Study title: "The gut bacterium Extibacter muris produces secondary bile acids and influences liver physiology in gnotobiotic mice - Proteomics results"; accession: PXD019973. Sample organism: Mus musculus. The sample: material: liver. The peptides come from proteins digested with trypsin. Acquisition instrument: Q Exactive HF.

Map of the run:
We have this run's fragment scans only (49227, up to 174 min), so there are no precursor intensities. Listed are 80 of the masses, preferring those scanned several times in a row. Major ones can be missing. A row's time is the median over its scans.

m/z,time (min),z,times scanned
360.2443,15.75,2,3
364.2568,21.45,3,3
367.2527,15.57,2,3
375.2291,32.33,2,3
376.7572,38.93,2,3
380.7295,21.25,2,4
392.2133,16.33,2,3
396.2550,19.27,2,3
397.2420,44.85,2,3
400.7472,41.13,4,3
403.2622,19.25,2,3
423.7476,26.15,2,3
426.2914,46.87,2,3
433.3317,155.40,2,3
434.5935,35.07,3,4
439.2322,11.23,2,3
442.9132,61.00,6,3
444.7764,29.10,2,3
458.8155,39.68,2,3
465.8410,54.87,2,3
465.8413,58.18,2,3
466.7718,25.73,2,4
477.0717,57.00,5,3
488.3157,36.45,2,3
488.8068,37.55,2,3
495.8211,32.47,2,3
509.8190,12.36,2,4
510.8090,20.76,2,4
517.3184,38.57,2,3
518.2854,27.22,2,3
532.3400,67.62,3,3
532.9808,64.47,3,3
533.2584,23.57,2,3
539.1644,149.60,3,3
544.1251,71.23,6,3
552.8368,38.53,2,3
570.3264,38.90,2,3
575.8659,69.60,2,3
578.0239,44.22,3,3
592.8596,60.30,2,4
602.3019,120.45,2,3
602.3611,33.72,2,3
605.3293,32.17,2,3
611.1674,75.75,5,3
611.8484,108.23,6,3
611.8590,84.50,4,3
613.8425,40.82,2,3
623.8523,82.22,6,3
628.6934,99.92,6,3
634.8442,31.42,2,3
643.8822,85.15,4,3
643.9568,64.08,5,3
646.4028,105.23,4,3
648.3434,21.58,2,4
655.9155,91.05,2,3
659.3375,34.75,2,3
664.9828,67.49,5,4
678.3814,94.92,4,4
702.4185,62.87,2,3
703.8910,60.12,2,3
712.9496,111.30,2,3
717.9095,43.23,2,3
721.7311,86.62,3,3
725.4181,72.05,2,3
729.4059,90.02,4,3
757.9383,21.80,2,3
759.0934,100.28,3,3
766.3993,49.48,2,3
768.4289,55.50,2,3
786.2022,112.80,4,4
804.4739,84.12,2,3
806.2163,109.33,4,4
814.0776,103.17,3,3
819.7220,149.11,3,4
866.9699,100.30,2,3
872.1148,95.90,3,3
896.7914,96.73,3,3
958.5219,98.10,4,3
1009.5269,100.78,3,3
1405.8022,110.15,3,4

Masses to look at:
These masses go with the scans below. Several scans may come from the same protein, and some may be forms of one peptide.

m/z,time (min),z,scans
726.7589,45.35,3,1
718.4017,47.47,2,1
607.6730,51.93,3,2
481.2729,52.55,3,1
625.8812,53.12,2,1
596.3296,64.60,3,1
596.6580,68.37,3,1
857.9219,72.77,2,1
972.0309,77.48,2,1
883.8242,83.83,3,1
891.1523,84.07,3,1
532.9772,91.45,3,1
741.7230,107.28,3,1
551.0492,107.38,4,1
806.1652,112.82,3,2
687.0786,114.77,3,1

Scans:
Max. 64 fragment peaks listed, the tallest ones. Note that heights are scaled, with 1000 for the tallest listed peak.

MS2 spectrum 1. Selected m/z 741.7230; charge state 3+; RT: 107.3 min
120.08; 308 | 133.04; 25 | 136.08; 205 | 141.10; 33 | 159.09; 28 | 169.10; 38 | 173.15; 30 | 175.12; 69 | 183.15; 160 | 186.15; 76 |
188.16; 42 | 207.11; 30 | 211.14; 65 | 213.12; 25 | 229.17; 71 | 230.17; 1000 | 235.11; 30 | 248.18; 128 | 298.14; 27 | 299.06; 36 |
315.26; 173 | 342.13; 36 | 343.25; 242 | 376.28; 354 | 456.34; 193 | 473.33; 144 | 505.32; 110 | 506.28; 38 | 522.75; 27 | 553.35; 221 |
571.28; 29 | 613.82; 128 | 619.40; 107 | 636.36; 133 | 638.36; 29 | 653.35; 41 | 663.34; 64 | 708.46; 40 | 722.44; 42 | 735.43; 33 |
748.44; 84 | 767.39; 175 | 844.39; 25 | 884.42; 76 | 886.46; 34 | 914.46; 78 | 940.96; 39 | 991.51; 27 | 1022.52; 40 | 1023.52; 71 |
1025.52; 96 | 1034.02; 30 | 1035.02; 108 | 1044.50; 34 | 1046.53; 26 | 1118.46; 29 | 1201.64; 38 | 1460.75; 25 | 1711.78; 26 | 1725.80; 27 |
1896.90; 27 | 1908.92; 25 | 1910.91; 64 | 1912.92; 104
Peak assignments: none
Best match: no reliable match

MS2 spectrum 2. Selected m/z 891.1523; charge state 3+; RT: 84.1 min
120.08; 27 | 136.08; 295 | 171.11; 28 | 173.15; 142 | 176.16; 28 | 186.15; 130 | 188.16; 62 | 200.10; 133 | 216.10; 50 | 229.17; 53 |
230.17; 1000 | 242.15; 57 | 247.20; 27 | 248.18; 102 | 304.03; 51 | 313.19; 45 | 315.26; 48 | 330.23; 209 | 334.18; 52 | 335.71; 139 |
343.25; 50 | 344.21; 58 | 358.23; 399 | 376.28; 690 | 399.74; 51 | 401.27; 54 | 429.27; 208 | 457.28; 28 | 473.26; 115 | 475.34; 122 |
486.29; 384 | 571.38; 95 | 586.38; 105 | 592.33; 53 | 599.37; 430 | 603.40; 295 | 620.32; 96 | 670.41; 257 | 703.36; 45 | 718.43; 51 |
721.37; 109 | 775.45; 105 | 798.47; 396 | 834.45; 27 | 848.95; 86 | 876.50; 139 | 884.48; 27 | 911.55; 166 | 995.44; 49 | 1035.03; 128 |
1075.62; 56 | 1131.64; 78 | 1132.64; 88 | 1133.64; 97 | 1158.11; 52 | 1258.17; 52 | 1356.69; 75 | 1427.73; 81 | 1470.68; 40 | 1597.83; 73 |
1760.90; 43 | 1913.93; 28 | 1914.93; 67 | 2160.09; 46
Peak assignments: none
Best match: none found

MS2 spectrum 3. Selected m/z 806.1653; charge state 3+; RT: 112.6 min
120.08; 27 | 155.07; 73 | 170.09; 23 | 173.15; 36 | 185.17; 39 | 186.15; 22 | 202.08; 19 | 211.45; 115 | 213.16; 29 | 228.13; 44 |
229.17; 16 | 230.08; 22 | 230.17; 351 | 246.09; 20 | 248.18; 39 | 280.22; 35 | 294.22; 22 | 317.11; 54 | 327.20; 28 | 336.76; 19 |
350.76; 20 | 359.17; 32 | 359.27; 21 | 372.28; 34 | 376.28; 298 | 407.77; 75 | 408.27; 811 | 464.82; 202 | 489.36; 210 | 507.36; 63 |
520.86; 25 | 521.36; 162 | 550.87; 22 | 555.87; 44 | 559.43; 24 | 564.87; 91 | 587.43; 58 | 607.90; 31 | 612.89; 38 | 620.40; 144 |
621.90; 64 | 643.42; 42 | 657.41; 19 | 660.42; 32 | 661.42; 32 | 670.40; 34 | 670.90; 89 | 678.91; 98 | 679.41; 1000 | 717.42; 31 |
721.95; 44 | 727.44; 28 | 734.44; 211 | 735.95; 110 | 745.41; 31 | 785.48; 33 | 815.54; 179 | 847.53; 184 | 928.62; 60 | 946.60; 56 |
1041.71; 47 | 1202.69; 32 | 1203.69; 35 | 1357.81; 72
Peak assignments: 376.28 [y(1)+] | 489.36 [y(2)+] | 620.40 [y(3)+] | 734.44 [y(4)+] | 847.53 [y(5)+] | 946.60 [y(6)+] | 587.43 [b(1)+] | 294.22 [b(1)++] | 350.76 [b(2)++] | 815.54 [b(3)+] | 408.27 [b(3)++] | 928.62 [b(4)+] | 464.82 [b(4)++] | 1041.71 [b(5)+] | 521.36 [b(5)++] | 564.87 [b(6)++] | 621.90 [b(7)++] | 1357.81 [b(8)+] | 679.41 [b(8)++] | 735.95 [b(9)++] | 785.48 [b(10)++] | 717.42 [y(4)-NH3+] | 555.87 [b(6)-H2O++] | 612.89 [b(7)-H2O++] | 670.40 [b(8)-H2O++] | 670.90 [b(8)-NH3++] | 727.44 [b(9)-NH3++] | 559.43 [a(1)+] | 185.17 [internal-LV-CO] | 202.08 [internal-SN] | 213.16 [internal-LV] | 228.13 [internal-IN] | 230.08 [internal-ND] | 246.09 [internal-NM] | 317.11 [internal-SND] | 327.20 [internal-VIN] | 359.17 [internal-INM] | 230.17 [tag ion]
Best match: [TMT6plex]-K[TMT6plex]LDILSNDLVINMLK[TMT6plex]
Confidence in the match: 99%

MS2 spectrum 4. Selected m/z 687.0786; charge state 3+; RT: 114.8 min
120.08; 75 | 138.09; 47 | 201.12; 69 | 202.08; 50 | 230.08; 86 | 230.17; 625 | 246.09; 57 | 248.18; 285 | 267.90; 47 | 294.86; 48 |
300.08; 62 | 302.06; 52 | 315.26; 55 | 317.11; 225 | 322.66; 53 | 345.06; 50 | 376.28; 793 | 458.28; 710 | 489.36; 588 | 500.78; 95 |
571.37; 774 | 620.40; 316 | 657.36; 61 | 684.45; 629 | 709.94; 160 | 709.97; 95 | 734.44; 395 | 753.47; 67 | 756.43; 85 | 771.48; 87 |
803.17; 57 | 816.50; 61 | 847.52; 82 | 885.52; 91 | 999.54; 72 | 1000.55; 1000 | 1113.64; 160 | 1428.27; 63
Relative to scan 3, this peptide measures about 357.26 Da lighter. The peaks in common include that scan's y(1)+, y(2)+, y(3)+, y(4)+ and y(5)+. Shifted by that mass: that scan's b(3)+ to 458.28 (b(2)+ here), b(4)+ to 571.37 (b(3)+ here), b(5)+ to 684.45 (b(4)+ here), b(8)+ to 1000.55 (b(7)+ here).
Peak assignments: 376.28 [y(1)+] | 489.36 [y(2)+] | 620.40 [y(3)+] | 734.44 [y(4)+] | 847.52 [y(5)+] | 458.28 [b(2)+] | 571.37 [b(3)+] | 684.45 [b(4)+] | 771.48 [b(5)+] | 885.52 [b(6)+] | 1000.55 [b(7)+] | 1113.64 [b(8)+] | 753.47 [b(5)-H2O+] | 315.26 [a(1)+] | 201.12 [internal-LS] | 202.08 [internal-SN] | 230.08 [internal-ND] | 246.09 [internal-NM] | 317.11 [internal-SND] | 230.17 [tag ion]
Best match: [TMT6plex]-LDILSNDLVINMLK[TMT6plex]
Confidence in the match: 99%

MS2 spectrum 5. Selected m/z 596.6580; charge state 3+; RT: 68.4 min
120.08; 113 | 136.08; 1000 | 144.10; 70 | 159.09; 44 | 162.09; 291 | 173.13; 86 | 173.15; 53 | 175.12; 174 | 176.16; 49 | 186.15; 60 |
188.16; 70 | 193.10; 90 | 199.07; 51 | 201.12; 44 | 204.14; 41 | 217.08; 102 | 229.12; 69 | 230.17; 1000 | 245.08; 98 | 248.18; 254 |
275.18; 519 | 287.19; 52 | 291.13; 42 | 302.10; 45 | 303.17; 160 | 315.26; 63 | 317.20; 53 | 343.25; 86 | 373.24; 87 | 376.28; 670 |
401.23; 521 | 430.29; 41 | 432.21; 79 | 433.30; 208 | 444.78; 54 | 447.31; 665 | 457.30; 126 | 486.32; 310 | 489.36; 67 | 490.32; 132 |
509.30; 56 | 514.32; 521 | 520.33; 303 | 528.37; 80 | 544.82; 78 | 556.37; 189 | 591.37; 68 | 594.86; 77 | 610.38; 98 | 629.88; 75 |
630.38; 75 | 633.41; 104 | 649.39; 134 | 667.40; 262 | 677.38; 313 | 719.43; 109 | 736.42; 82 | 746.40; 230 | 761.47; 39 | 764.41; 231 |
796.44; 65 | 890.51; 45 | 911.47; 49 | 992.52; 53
Peak assignments: 376.28 [y(1)+] | 447.31 [y(2)+] | 610.38 [y(3)+] | 667.40 [y(4)+] | 796.44 [y(5)+] | 911.47 [y(6)+] | 287.19 [b(1)+] | 401.23 [b(2)+] | 514.32 [b(3)+] | 677.38 [b(4)+] | 764.41 [b(5)+] | 992.52 [b(7)+] | 430.29 [y(2)-NH3+] | 649.39 [y(4)-H2O+] | 746.40 [b(5)-H2O+] | 373.24 [a(2)+] | 486.32 [a(3)+] | 736.42 [a(5)+] | 173.13 [internal-SL-CO] | 201.12 [internal-SL] | 217.08 [internal-N[Deamidated]E-CO] | 229.12 [internal-LN[Deamidated]] | 245.08 [internal-N[Deamidated]E] | 302.10 [internal-N[Deamidated]EG] | 136.08 [Y immonium] | 230.17 [tag ion]
Best match: [TMT6plex]-GNIYSLN[Deamidated]EGYAK[TMT6plex]
Confidence in the match: 99%

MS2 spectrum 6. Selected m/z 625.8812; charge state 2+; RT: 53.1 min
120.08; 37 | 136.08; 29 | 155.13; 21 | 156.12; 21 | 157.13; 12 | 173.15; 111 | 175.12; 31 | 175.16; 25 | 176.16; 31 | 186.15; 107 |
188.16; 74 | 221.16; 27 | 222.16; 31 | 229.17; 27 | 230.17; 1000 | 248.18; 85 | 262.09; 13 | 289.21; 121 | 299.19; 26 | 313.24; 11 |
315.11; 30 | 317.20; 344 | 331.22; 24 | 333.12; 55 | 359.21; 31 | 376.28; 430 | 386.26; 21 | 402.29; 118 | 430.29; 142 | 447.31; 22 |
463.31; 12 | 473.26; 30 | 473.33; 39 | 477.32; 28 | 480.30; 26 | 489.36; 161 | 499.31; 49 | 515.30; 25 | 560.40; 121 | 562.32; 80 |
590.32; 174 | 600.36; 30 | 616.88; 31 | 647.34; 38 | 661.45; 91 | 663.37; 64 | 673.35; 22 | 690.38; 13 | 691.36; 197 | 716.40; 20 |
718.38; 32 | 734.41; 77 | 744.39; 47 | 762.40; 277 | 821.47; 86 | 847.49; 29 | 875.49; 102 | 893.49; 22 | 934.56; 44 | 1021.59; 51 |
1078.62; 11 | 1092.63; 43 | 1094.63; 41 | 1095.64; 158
Peak assignments: 376.28 [y(1)+] | 489.36 [y(2)+] | 560.40 [y(3)+] | 661.45 [y(4)+] | 821.47 [y(5)+] | 934.56 [y(6)+] | 317.20 [b(1)+] | 430.29 [b(2)+] | 590.32 [b(3)+] | 691.36 [b(4)+] | 762.40 [b(5)+] | 875.49 [b(6)+] | 673.35 [b(4)-H2O+] | 744.39 [b(5)-H2O+] | 289.21 [a(1)+] | 402.29 [a(2)+] | 562.32 [a(3)+] | 663.37 [a(4)+] | 734.41 [a(5)+] | 847.49 [a(6)+] | 616.88 [precursor-H2O++] | 262.09 [internal-C[Carbamidomethyl]T] | 315.11 [internal-C[Carbamidomethyl]TA-H2O] | 333.12 [internal-C[Carbamidomethyl]TA] | 230.17 [tag ion]
Best match: [TMT6plex]-SLC[Carbamidomethyl]TAIK[TMT6plex]
Confidence in the match: 99%

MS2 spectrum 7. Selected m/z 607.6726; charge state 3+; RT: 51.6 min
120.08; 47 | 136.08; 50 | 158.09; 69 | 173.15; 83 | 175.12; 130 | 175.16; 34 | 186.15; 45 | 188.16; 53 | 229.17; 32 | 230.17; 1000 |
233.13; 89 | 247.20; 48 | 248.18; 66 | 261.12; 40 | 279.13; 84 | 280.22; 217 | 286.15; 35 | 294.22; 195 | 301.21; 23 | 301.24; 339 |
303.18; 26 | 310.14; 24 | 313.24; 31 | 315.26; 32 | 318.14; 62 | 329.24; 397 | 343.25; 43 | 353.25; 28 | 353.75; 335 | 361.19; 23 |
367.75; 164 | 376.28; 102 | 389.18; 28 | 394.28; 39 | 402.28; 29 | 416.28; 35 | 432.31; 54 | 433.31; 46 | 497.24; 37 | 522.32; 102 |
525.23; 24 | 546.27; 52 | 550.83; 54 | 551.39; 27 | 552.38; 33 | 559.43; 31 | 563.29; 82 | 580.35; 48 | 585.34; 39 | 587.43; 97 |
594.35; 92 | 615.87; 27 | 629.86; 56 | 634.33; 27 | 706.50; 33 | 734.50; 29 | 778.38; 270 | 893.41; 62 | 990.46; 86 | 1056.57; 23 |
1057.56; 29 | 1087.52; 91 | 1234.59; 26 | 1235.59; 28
Peak assignments: 175.12 [y(1)+] | 303.18 [y(3)+] | 563.29 [y(5)+] | 634.33 [y(6)+] | 361.19 [y(7)++] | 778.38 [y(8)+] | 893.41 [y(9)+] | 990.46 [y(10)+] | 1087.52 [y(11)+] | 1234.59 [y(12)+] | 587.43 [b(1)+] | 294.22 [b(1)++] | 734.50 [b(2)+] | 367.75 [b(2)++] | 416.28 [b(3)++] | 522.32 [b(5)++] | 550.83 [b(6)++] | 594.35 [b(7)++] | 629.86 [b(8)++] | 158.09 [y(1)-NH3+] | 286.15 [y(3)-NH3+] | 546.27 [y(5)-NH3+] | 585.34 [b(7)-H2O++] | 559.43 [a(1)+] | 706.50 [a(2)+] | 310.14 [internal-PPD] | 318.14 [internal-PYG] | 389.18 [internal-APYG] | 525.23 [internal-PPDGSA] | 120.08 [F immonium] | 136.08 [Y immonium] | 230.17 [tag ion] | 1235.59 [y(12)+ 13C]
Best match: [TMT6plex]-K[TMT6plex]FPPDGSAPYGAR
Confidence in the match: 99%

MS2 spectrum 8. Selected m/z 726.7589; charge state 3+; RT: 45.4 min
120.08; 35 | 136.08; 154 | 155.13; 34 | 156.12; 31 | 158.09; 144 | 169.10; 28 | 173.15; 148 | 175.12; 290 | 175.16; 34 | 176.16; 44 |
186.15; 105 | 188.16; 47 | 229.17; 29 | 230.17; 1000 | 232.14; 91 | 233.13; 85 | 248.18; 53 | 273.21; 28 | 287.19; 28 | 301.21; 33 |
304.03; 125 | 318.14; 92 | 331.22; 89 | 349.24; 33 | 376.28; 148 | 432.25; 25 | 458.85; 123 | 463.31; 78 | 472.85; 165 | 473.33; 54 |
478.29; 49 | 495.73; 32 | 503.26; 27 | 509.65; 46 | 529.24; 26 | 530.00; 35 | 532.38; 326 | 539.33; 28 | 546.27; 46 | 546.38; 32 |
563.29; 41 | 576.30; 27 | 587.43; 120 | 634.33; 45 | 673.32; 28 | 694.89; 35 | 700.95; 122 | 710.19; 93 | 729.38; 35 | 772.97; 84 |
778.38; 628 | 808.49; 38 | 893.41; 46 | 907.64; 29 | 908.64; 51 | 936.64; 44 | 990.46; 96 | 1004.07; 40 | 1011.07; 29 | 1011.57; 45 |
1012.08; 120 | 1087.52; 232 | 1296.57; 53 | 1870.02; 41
Against scan 7, this peptide measures about 357.26 Da heavier. Shared peaks include scan 7's b(1)+, y(1)+, y(5)+, y(6)+, y(8)+, y(9)+, y(10)+ and y(11)+. Shifted by that mass, divided by the ion's charge: scan 7's b(1)++ to 472.85 (b(2)++ here), b(2)++ to 546.38 (b(3)++ here), b(5)++ to 700.95 (b(6)++ here), b(7)++ to 772.97 (b(8)++ here), b(8)++ to 808.49 (b(9)++ here).
Peak assignments: 175.12 [y(1)+] | 563.29 [y(5)+] | 634.33 [y(6)+] | 778.38 [y(8)+] | 893.41 [y(9)+] | 990.46 [y(10)+] | 495.73 [y(10)++] | 1087.52 [y(11)+] | 587.43 [b(1)+] | 472.85 [b(2)++] | 546.38 [b(3)++] | 700.95 [b(6)++] | 772.97 [b(8)++] | 808.49 [b(9)++] | 158.09 [y(1)-NH3+] | 546.27 [y(5)-NH3+] | 318.14 [internal-PYG] | 120.08 [F immonium] | 136.08 [Y immonium] | 230.17 [tag ion]
Best match: [TMT6plex]-K[TMT6plex]K[TMT6plex]FPPDGSAPYGAR
Confidence in the match: 99%

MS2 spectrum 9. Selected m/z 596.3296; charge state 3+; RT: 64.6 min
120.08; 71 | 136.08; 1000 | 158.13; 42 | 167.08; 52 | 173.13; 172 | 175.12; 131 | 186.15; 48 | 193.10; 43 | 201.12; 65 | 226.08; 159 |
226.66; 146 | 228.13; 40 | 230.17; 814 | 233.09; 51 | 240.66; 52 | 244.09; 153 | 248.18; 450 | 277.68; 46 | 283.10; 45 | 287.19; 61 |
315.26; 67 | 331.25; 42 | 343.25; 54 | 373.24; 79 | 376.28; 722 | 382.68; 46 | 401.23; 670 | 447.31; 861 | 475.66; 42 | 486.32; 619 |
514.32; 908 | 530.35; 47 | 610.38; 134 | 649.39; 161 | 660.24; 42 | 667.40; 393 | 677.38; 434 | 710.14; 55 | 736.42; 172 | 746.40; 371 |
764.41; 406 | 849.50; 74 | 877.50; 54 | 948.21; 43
Relative to scan 5, this peptide measures about 0.99 Da lighter. Shared peaks include that scan's b(2)+, b(3)+, b(4)+, b(5)+, y(1)+, y(2)+, y(3)+ and y(4)+.
Peak assignments: 376.28 [y(1)+] | 447.31 [y(2)+] | 610.38 [y(3)+] | 667.40 [y(4)+] | 287.19 [b(1)+] | 401.23 [b(2)+] | 514.32 [b(3)+] | 677.38 [b(4)+] | 764.41 [b(5)+] | 877.50 [b(6)+] | 649.39 [y(4)-H2O+] | 746.40 [b(5)-H2O+] | 373.24 [a(2)+] | 486.32 [a(3)+] | 736.42 [a(5)+] | 849.50 [a(6)+] | 173.13 [internal-SL-CO] | 201.12 [internal-SL] | 226.08 [internal-NE-H2O] | 228.13 [internal-NI] | 244.09 [internal-NE] | 136.08 [Y immonium] | 230.17 [tag ion]
Best match: [TMT6plex]-GNIYSLNEGYAK[TMT6plex]
Confidence in the match: 99%

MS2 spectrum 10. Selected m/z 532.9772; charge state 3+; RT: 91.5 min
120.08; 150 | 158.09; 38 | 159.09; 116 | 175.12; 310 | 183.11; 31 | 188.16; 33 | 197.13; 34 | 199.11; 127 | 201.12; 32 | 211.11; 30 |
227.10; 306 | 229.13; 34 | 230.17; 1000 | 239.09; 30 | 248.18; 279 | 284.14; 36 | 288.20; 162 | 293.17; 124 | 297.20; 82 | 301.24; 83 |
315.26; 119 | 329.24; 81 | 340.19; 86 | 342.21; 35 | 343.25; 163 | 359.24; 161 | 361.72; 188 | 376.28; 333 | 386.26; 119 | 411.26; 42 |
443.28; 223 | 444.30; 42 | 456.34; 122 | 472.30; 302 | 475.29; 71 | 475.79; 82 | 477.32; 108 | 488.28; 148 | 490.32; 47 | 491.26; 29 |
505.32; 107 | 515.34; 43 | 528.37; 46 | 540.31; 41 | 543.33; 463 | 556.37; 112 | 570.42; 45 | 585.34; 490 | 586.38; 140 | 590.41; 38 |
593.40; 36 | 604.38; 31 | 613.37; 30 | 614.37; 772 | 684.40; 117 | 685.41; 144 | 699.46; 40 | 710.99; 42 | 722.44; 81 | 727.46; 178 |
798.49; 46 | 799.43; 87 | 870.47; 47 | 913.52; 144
Peak assignments: 175.12 [y(1)+] | 359.24 [y(3)+] | 488.28 [y(4)+] | 585.34 [y(5)+] | 293.17 [y(5)++] | 684.40 [y(6)+] | 799.43 [y(7)+] | 870.47 [y(8)+] | 343.25 [b(1)+] | 472.30 [b(2)+] | 543.33 [b(3)+] | 614.37 [b(4)+] | 727.46 [b(5)+] | 798.49 [b(6)+] | 913.52 [b(7)+] | 158.09 [y(1)-NH3+] | 229.13 [y(2)-NH3+] | 342.21 [y(3)-NH3+] | 315.26 [a(1)+] | 444.30 [a(2)+] | 515.34 [a(3)+] | 586.38 [a(4)+] | 699.46 [a(5)+] | 197.13 [internal-VP] | 199.11 [internal-PE-CO] | 227.10 [internal-PE] | 340.19 [internal-PEL] | 230.17 [tag ion]
Best match: [TMT6plex]-LEAALADVPELAR
Confidence in the match: 99%

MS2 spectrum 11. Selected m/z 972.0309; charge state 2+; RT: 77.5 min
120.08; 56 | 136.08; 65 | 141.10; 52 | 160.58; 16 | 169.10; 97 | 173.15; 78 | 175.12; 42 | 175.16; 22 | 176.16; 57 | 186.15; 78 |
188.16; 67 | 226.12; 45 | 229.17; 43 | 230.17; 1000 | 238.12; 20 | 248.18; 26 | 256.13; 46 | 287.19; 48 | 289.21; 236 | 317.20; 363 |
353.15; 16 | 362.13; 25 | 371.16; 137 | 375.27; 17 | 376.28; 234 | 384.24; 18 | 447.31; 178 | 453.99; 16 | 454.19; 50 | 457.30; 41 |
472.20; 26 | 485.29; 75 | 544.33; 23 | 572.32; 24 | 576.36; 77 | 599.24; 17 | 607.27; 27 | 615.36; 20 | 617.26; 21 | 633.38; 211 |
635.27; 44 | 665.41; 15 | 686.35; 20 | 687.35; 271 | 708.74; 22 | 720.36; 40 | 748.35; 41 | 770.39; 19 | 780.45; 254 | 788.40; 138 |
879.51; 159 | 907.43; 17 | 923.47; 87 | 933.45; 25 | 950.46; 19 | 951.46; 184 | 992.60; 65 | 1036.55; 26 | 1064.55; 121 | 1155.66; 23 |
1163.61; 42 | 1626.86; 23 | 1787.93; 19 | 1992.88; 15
Peak assignments: 376.28 [y(1)+] | 447.31 [y(2)+] | 576.36 [y(3)+] | 633.38 [y(4)+] | 780.45 [y(5)+] | 879.51 [y(6)+] | 992.60 [y(7)+] | 1155.66 [y(8)+] | 1626.86 [y(13)+] | 317.20 [b(1)+] | 485.29 [b(3)+] | 572.32 [b(4)+] | 687.35 [b(5)+] | 788.40 [b(6)+] | 951.46 [b(7)+] | 1064.55 [b(8)+] | 1163.61 [b(9)+] | 615.36 [y(4)-H2O+] | 770.39 [b(6)-H2O+] | 933.45 [b(7)-H2O+] | 289.21 [a(1)+] | 457.30 [a(3)+] | 544.33 [a(4)+] | 923.47 [a(7)+] | 1036.55 [a(8)+] | 141.10 [internal-PA-CO] | 169.10 [internal-PA] | 238.12 [internal-PAS-H2O] | 256.13 [internal-PAS] | 371.16 [internal-PASD] | 472.20 [internal-PASDT] | 635.27 [internal-PASDTY] | 120.08 [F immonium] | 136.08 [Y immonium] | 230.17 [tag ion]
Best match: [TMT6plex]-SPASDTYIVFGEAK[TMT6plex]
Confidence in the match: 99%

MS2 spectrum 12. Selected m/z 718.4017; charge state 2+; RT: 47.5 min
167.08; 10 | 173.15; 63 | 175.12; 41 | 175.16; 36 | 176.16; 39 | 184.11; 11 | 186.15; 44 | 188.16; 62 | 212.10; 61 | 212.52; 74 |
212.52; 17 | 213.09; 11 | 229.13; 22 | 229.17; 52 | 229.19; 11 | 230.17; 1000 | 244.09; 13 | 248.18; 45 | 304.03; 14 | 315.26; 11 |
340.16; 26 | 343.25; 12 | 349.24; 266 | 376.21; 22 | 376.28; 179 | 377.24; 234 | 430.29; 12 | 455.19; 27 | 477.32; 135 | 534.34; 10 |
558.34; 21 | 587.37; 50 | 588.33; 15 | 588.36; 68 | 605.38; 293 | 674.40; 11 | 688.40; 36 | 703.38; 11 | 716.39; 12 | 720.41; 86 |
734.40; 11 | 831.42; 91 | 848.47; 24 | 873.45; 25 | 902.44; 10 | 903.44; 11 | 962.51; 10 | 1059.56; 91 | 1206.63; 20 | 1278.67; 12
Peak assignments: 376.28 [y(1)+] | 477.32 [y(2)+] | 605.38 [y(3)+] | 720.41 [y(4)+] | 716.39 [b(4)+] | 831.42 [b(5)+] | 587.37 [y(3)-H2O+] | 588.36 [y(3)-NH3+] | 703.38 [y(4)-NH3+] | 688.40 [a(4)+] | 230.17 [tag ion]
Best match: [TMT6plex]-NC[Carbamidomethyl]VLDQTK[TMT6plex]
Confidence in the match: 75%
Other candidates: another sequence or form, 25%

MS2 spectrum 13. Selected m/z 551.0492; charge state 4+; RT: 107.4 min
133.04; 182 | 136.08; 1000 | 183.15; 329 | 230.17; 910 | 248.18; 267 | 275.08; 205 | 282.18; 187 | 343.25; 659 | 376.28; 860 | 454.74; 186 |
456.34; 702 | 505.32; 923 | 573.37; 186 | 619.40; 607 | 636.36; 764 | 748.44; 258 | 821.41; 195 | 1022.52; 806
Peak assignments: 376.28 [y(1)+] | 505.32 [y(2)+] | 636.36 [y(3)+] | 343.25 [b(1)+] | 456.34 [b(2)+] | 619.40 [b(3)+] | 748.44 [b(4)+] | 1022.52 [b(6)+] | 275.08 [internal-C[Carbamidomethyl]N] | 282.18 [internal-PIA] | 133.04 [C(cam) immonium] | 136.08 [Y immonium] | 230.17 [tag ion]
Best match: [TMT6plex]-LLYEC[Carbamidomethyl]NPIAYVMEK[TMT6plex]
Confidence in the match: 99%

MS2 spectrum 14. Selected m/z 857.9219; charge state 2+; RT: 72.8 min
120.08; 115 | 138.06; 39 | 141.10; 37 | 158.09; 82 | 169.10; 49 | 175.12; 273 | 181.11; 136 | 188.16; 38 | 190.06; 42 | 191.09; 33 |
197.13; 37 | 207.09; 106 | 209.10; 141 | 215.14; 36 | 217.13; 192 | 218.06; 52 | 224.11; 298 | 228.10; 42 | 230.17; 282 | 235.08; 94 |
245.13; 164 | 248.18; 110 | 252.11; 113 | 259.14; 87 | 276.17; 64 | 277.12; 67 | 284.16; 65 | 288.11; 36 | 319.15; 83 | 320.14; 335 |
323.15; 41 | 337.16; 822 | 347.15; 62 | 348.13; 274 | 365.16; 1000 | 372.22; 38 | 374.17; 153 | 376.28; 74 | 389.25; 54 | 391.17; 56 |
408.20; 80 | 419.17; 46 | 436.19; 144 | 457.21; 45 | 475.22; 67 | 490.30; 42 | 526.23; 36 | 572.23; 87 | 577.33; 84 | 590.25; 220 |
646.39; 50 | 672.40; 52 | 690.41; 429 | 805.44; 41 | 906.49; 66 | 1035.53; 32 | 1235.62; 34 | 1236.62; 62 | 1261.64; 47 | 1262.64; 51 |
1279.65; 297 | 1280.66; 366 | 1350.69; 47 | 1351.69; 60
Peak assignments: 175.12 [y(1)+] | 276.17 [y(2)+] | 389.25 [y(3)+] | 490.30 [y(4)+] | 577.33 [y(5)+] | 690.41 [y(6)+] | 805.44 [y(7)+] | 906.49 [y(8)+] | 1035.53 [y(9)+] | 1279.65 [y(11)+] | 1350.69 [y(12)+] | 228.10 [b(2)+] | 365.16 [b(3)+] | 436.19 [b(4)+] | 158.09 [y(1)-NH3+] | 259.14 [y(2)-NH3+] | 372.22 [y(3)-NH3+] | 672.40 [y(6)-H2O+] | 1261.64 [y(11)-H2O+] | 347.15 [b(3)-H2O+] | 348.13 [b(3)-NH3+] | 419.17 [b(4)-NH3+] | 337.16 [a(3)+] | 408.20 [a(4)+] | 141.10 [internal-AP-CO] | 169.10 [internal-AP] | 181.11 [internal-HA-CO] | 197.13 [internal-TL-H2O] | 209.10 [internal-HA] | 215.14 [internal-TL] | 217.13 [internal-PF-CO] | 224.11 [internal-NH-CO] | 245.13 [internal-PF] | 252.11 [internal-NH] | 277.12 [internal-FE] | 323.15 [internal-NHA] | 374.17 [internal-PFE] | 475.22 [internal-PFET] | 590.25 [internal-PFETD] | 120.08 [F immonium] | 1262.64 [y(11)-H2O+ 13C] | 1280.66 [y(11)+ 13C] | 1351.69 [y(12)+ 13C]
Best match: [Acetyl]-ANHAPFETDISTLTR
Confidence in the match: 99%

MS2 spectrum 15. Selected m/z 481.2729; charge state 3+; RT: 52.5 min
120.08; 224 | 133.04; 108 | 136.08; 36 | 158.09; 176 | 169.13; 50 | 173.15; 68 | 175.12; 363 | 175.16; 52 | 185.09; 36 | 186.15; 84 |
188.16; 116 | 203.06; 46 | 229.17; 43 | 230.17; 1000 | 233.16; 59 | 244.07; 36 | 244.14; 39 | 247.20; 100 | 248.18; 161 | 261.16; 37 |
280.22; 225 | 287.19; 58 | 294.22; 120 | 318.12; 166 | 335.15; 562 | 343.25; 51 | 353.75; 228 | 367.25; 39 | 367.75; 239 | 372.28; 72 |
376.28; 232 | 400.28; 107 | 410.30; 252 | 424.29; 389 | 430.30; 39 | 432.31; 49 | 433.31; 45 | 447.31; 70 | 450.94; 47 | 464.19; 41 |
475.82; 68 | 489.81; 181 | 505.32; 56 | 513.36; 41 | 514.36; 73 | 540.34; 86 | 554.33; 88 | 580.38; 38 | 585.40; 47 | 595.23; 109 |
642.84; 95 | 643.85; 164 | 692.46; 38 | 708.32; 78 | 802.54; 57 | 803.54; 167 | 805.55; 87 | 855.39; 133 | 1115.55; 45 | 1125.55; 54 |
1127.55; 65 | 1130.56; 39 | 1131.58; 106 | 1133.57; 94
Peak assignments: 175.12 [y(1)+] | 335.15 [y(2)+] | 464.19 [y(3)+] | 595.23 [y(4)+] | 708.32 [y(5)+] | 855.39 [y(6)+] | 294.22 [b(1)++] | 367.75 [b(2)++] | 424.29 [b(3)++] | 489.81 [b(4)++] | 554.33 [b(5)++] | 158.09 [y(1)-NH3+] | 318.12 [y(2)-NH3+] | 120.08 [F immonium] | 133.04 [C(cam) immonium] | 230.17 [tag ion]
Best match: [TMT6plex]-K[TMT6plex]FLMEC[Carbamidomethyl]R
Confidence in the match: 99%

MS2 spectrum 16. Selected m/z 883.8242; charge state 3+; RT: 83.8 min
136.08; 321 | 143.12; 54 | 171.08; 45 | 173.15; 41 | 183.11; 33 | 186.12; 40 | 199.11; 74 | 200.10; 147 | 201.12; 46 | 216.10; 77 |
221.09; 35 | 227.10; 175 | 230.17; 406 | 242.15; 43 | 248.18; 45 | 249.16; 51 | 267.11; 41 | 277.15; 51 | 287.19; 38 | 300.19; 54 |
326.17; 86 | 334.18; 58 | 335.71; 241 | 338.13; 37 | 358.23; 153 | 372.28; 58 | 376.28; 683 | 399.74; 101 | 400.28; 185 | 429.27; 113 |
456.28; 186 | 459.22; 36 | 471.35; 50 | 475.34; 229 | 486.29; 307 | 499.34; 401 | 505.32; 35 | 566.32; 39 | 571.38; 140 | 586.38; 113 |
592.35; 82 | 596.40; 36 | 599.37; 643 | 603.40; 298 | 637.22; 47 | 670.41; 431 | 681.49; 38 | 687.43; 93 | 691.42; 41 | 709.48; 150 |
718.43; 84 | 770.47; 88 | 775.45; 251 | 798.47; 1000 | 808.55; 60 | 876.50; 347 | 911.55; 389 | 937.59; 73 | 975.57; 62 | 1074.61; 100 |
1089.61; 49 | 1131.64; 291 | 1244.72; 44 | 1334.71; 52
Peak assignments: 376.28 [y(1)+] | 475.34 [y(2)+] | 603.40 [y(3)+] | 718.43 [y(4)+] | 775.45 [y(5)+] | 876.50 [y(6)+] | 975.57 [y(7)+] | 1089.61 [y(8)+] | 1334.71 [y(11)+] | 358.23 [b(1)+] | 429.27 [b(2)+] | 486.29 [b(3)+] | 599.37 [b(4)+] | 670.41 [b(5)+] | 798.47 [b(6)+] | 911.55 [b(7)+] | 1074.61 [b(8)+] | 1131.64 [b(9)+] | 1244.72 [b(10)+] | 586.38 [y(3)-NH3+] | 571.38 [a(4)+] | 770.47 [a(6)+] | 183.11 [internal-VT-H2O] | 200.10 [internal-AQ] | 201.12 [internal-VT] | 216.10 [internal-TN] | 221.09 [internal-YG] | 242.15 [internal-QL] | 249.16 [internal-LY-CO] | 277.15 [internal-LY] | 334.18 [internal-LYG] | 136.08 [Y immonium] | 230.17 [tag ion]
Best match: [TMT6plex]-QAGIAQLYGIAGSTNVTGDQVK[TMT6plex]
Confidence in the match: 99%

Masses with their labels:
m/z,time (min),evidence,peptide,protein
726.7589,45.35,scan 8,[TMT6plex]-K[TMT6plex]K[TMT6plex]FPPDGSAPYGAR,Fbp1
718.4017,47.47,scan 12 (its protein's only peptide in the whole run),[TMT6plex]-NC[Carbamidomethyl]VLDQTK[TMT6plex] (uncertain),"Itga2b, if the peptide is right (rests on one peptide)"
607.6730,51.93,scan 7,[TMT6plex]-K[TMT6plex]FPPDGSAPYGAR,Fbp1
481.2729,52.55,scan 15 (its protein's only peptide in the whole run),[TMT6plex]-K[TMT6plex]FLMEC[Carbamidomethyl]R,Eif4ebp1 (rests on one peptide)
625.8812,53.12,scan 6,[TMT6plex]-SLC[Carbamidomethyl]TAIK[TMT6plex],Fbp1
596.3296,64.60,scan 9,[TMT6plex]-GNIYSLNEGYAK[TMT6plex],Fbp1
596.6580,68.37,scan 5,[TMT6plex]-GNIYSLN[Deamidated]EGYAK[TMT6plex],Fbp1
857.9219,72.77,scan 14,[Acetyl]-ANHAPFETDISTLTR,Fbp1
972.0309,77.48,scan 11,[TMT6plex]-SPASDTYIVFGEAK[TMT6plex],Naca
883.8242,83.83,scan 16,[TMT6plex]-QAGIAQLYGIAGSTNVTGDQVK[TMT6plex],Fbp1
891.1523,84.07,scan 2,no label,-
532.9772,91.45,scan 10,[TMT6plex]-LEAALADVPELAR,Gbe1
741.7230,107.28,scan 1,no label,-
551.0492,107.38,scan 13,[TMT6plex]-LLYEC[Carbamidomethyl]NPIAYVMEK[TMT6plex],Fbp1
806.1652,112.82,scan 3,[TMT6plex]-K[TMT6plex]LDILSNDLVINMLK[TMT6plex],Fbp1
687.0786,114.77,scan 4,[TMT6plex]-LDILSNDLVINMLK[TMT6plex],Fbp1

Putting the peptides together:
- Scans 3, 4, 5, 6, 7, 8, 9, 13, 14 and 16: 9 peptides of Fructose-1,6-bisphosphatase 1 (Fbp1, Q9QXD6). These scans cover residues 2-16, 37-43, 51-87, 207-218, 231-244 and 278-291 of its 338 residues.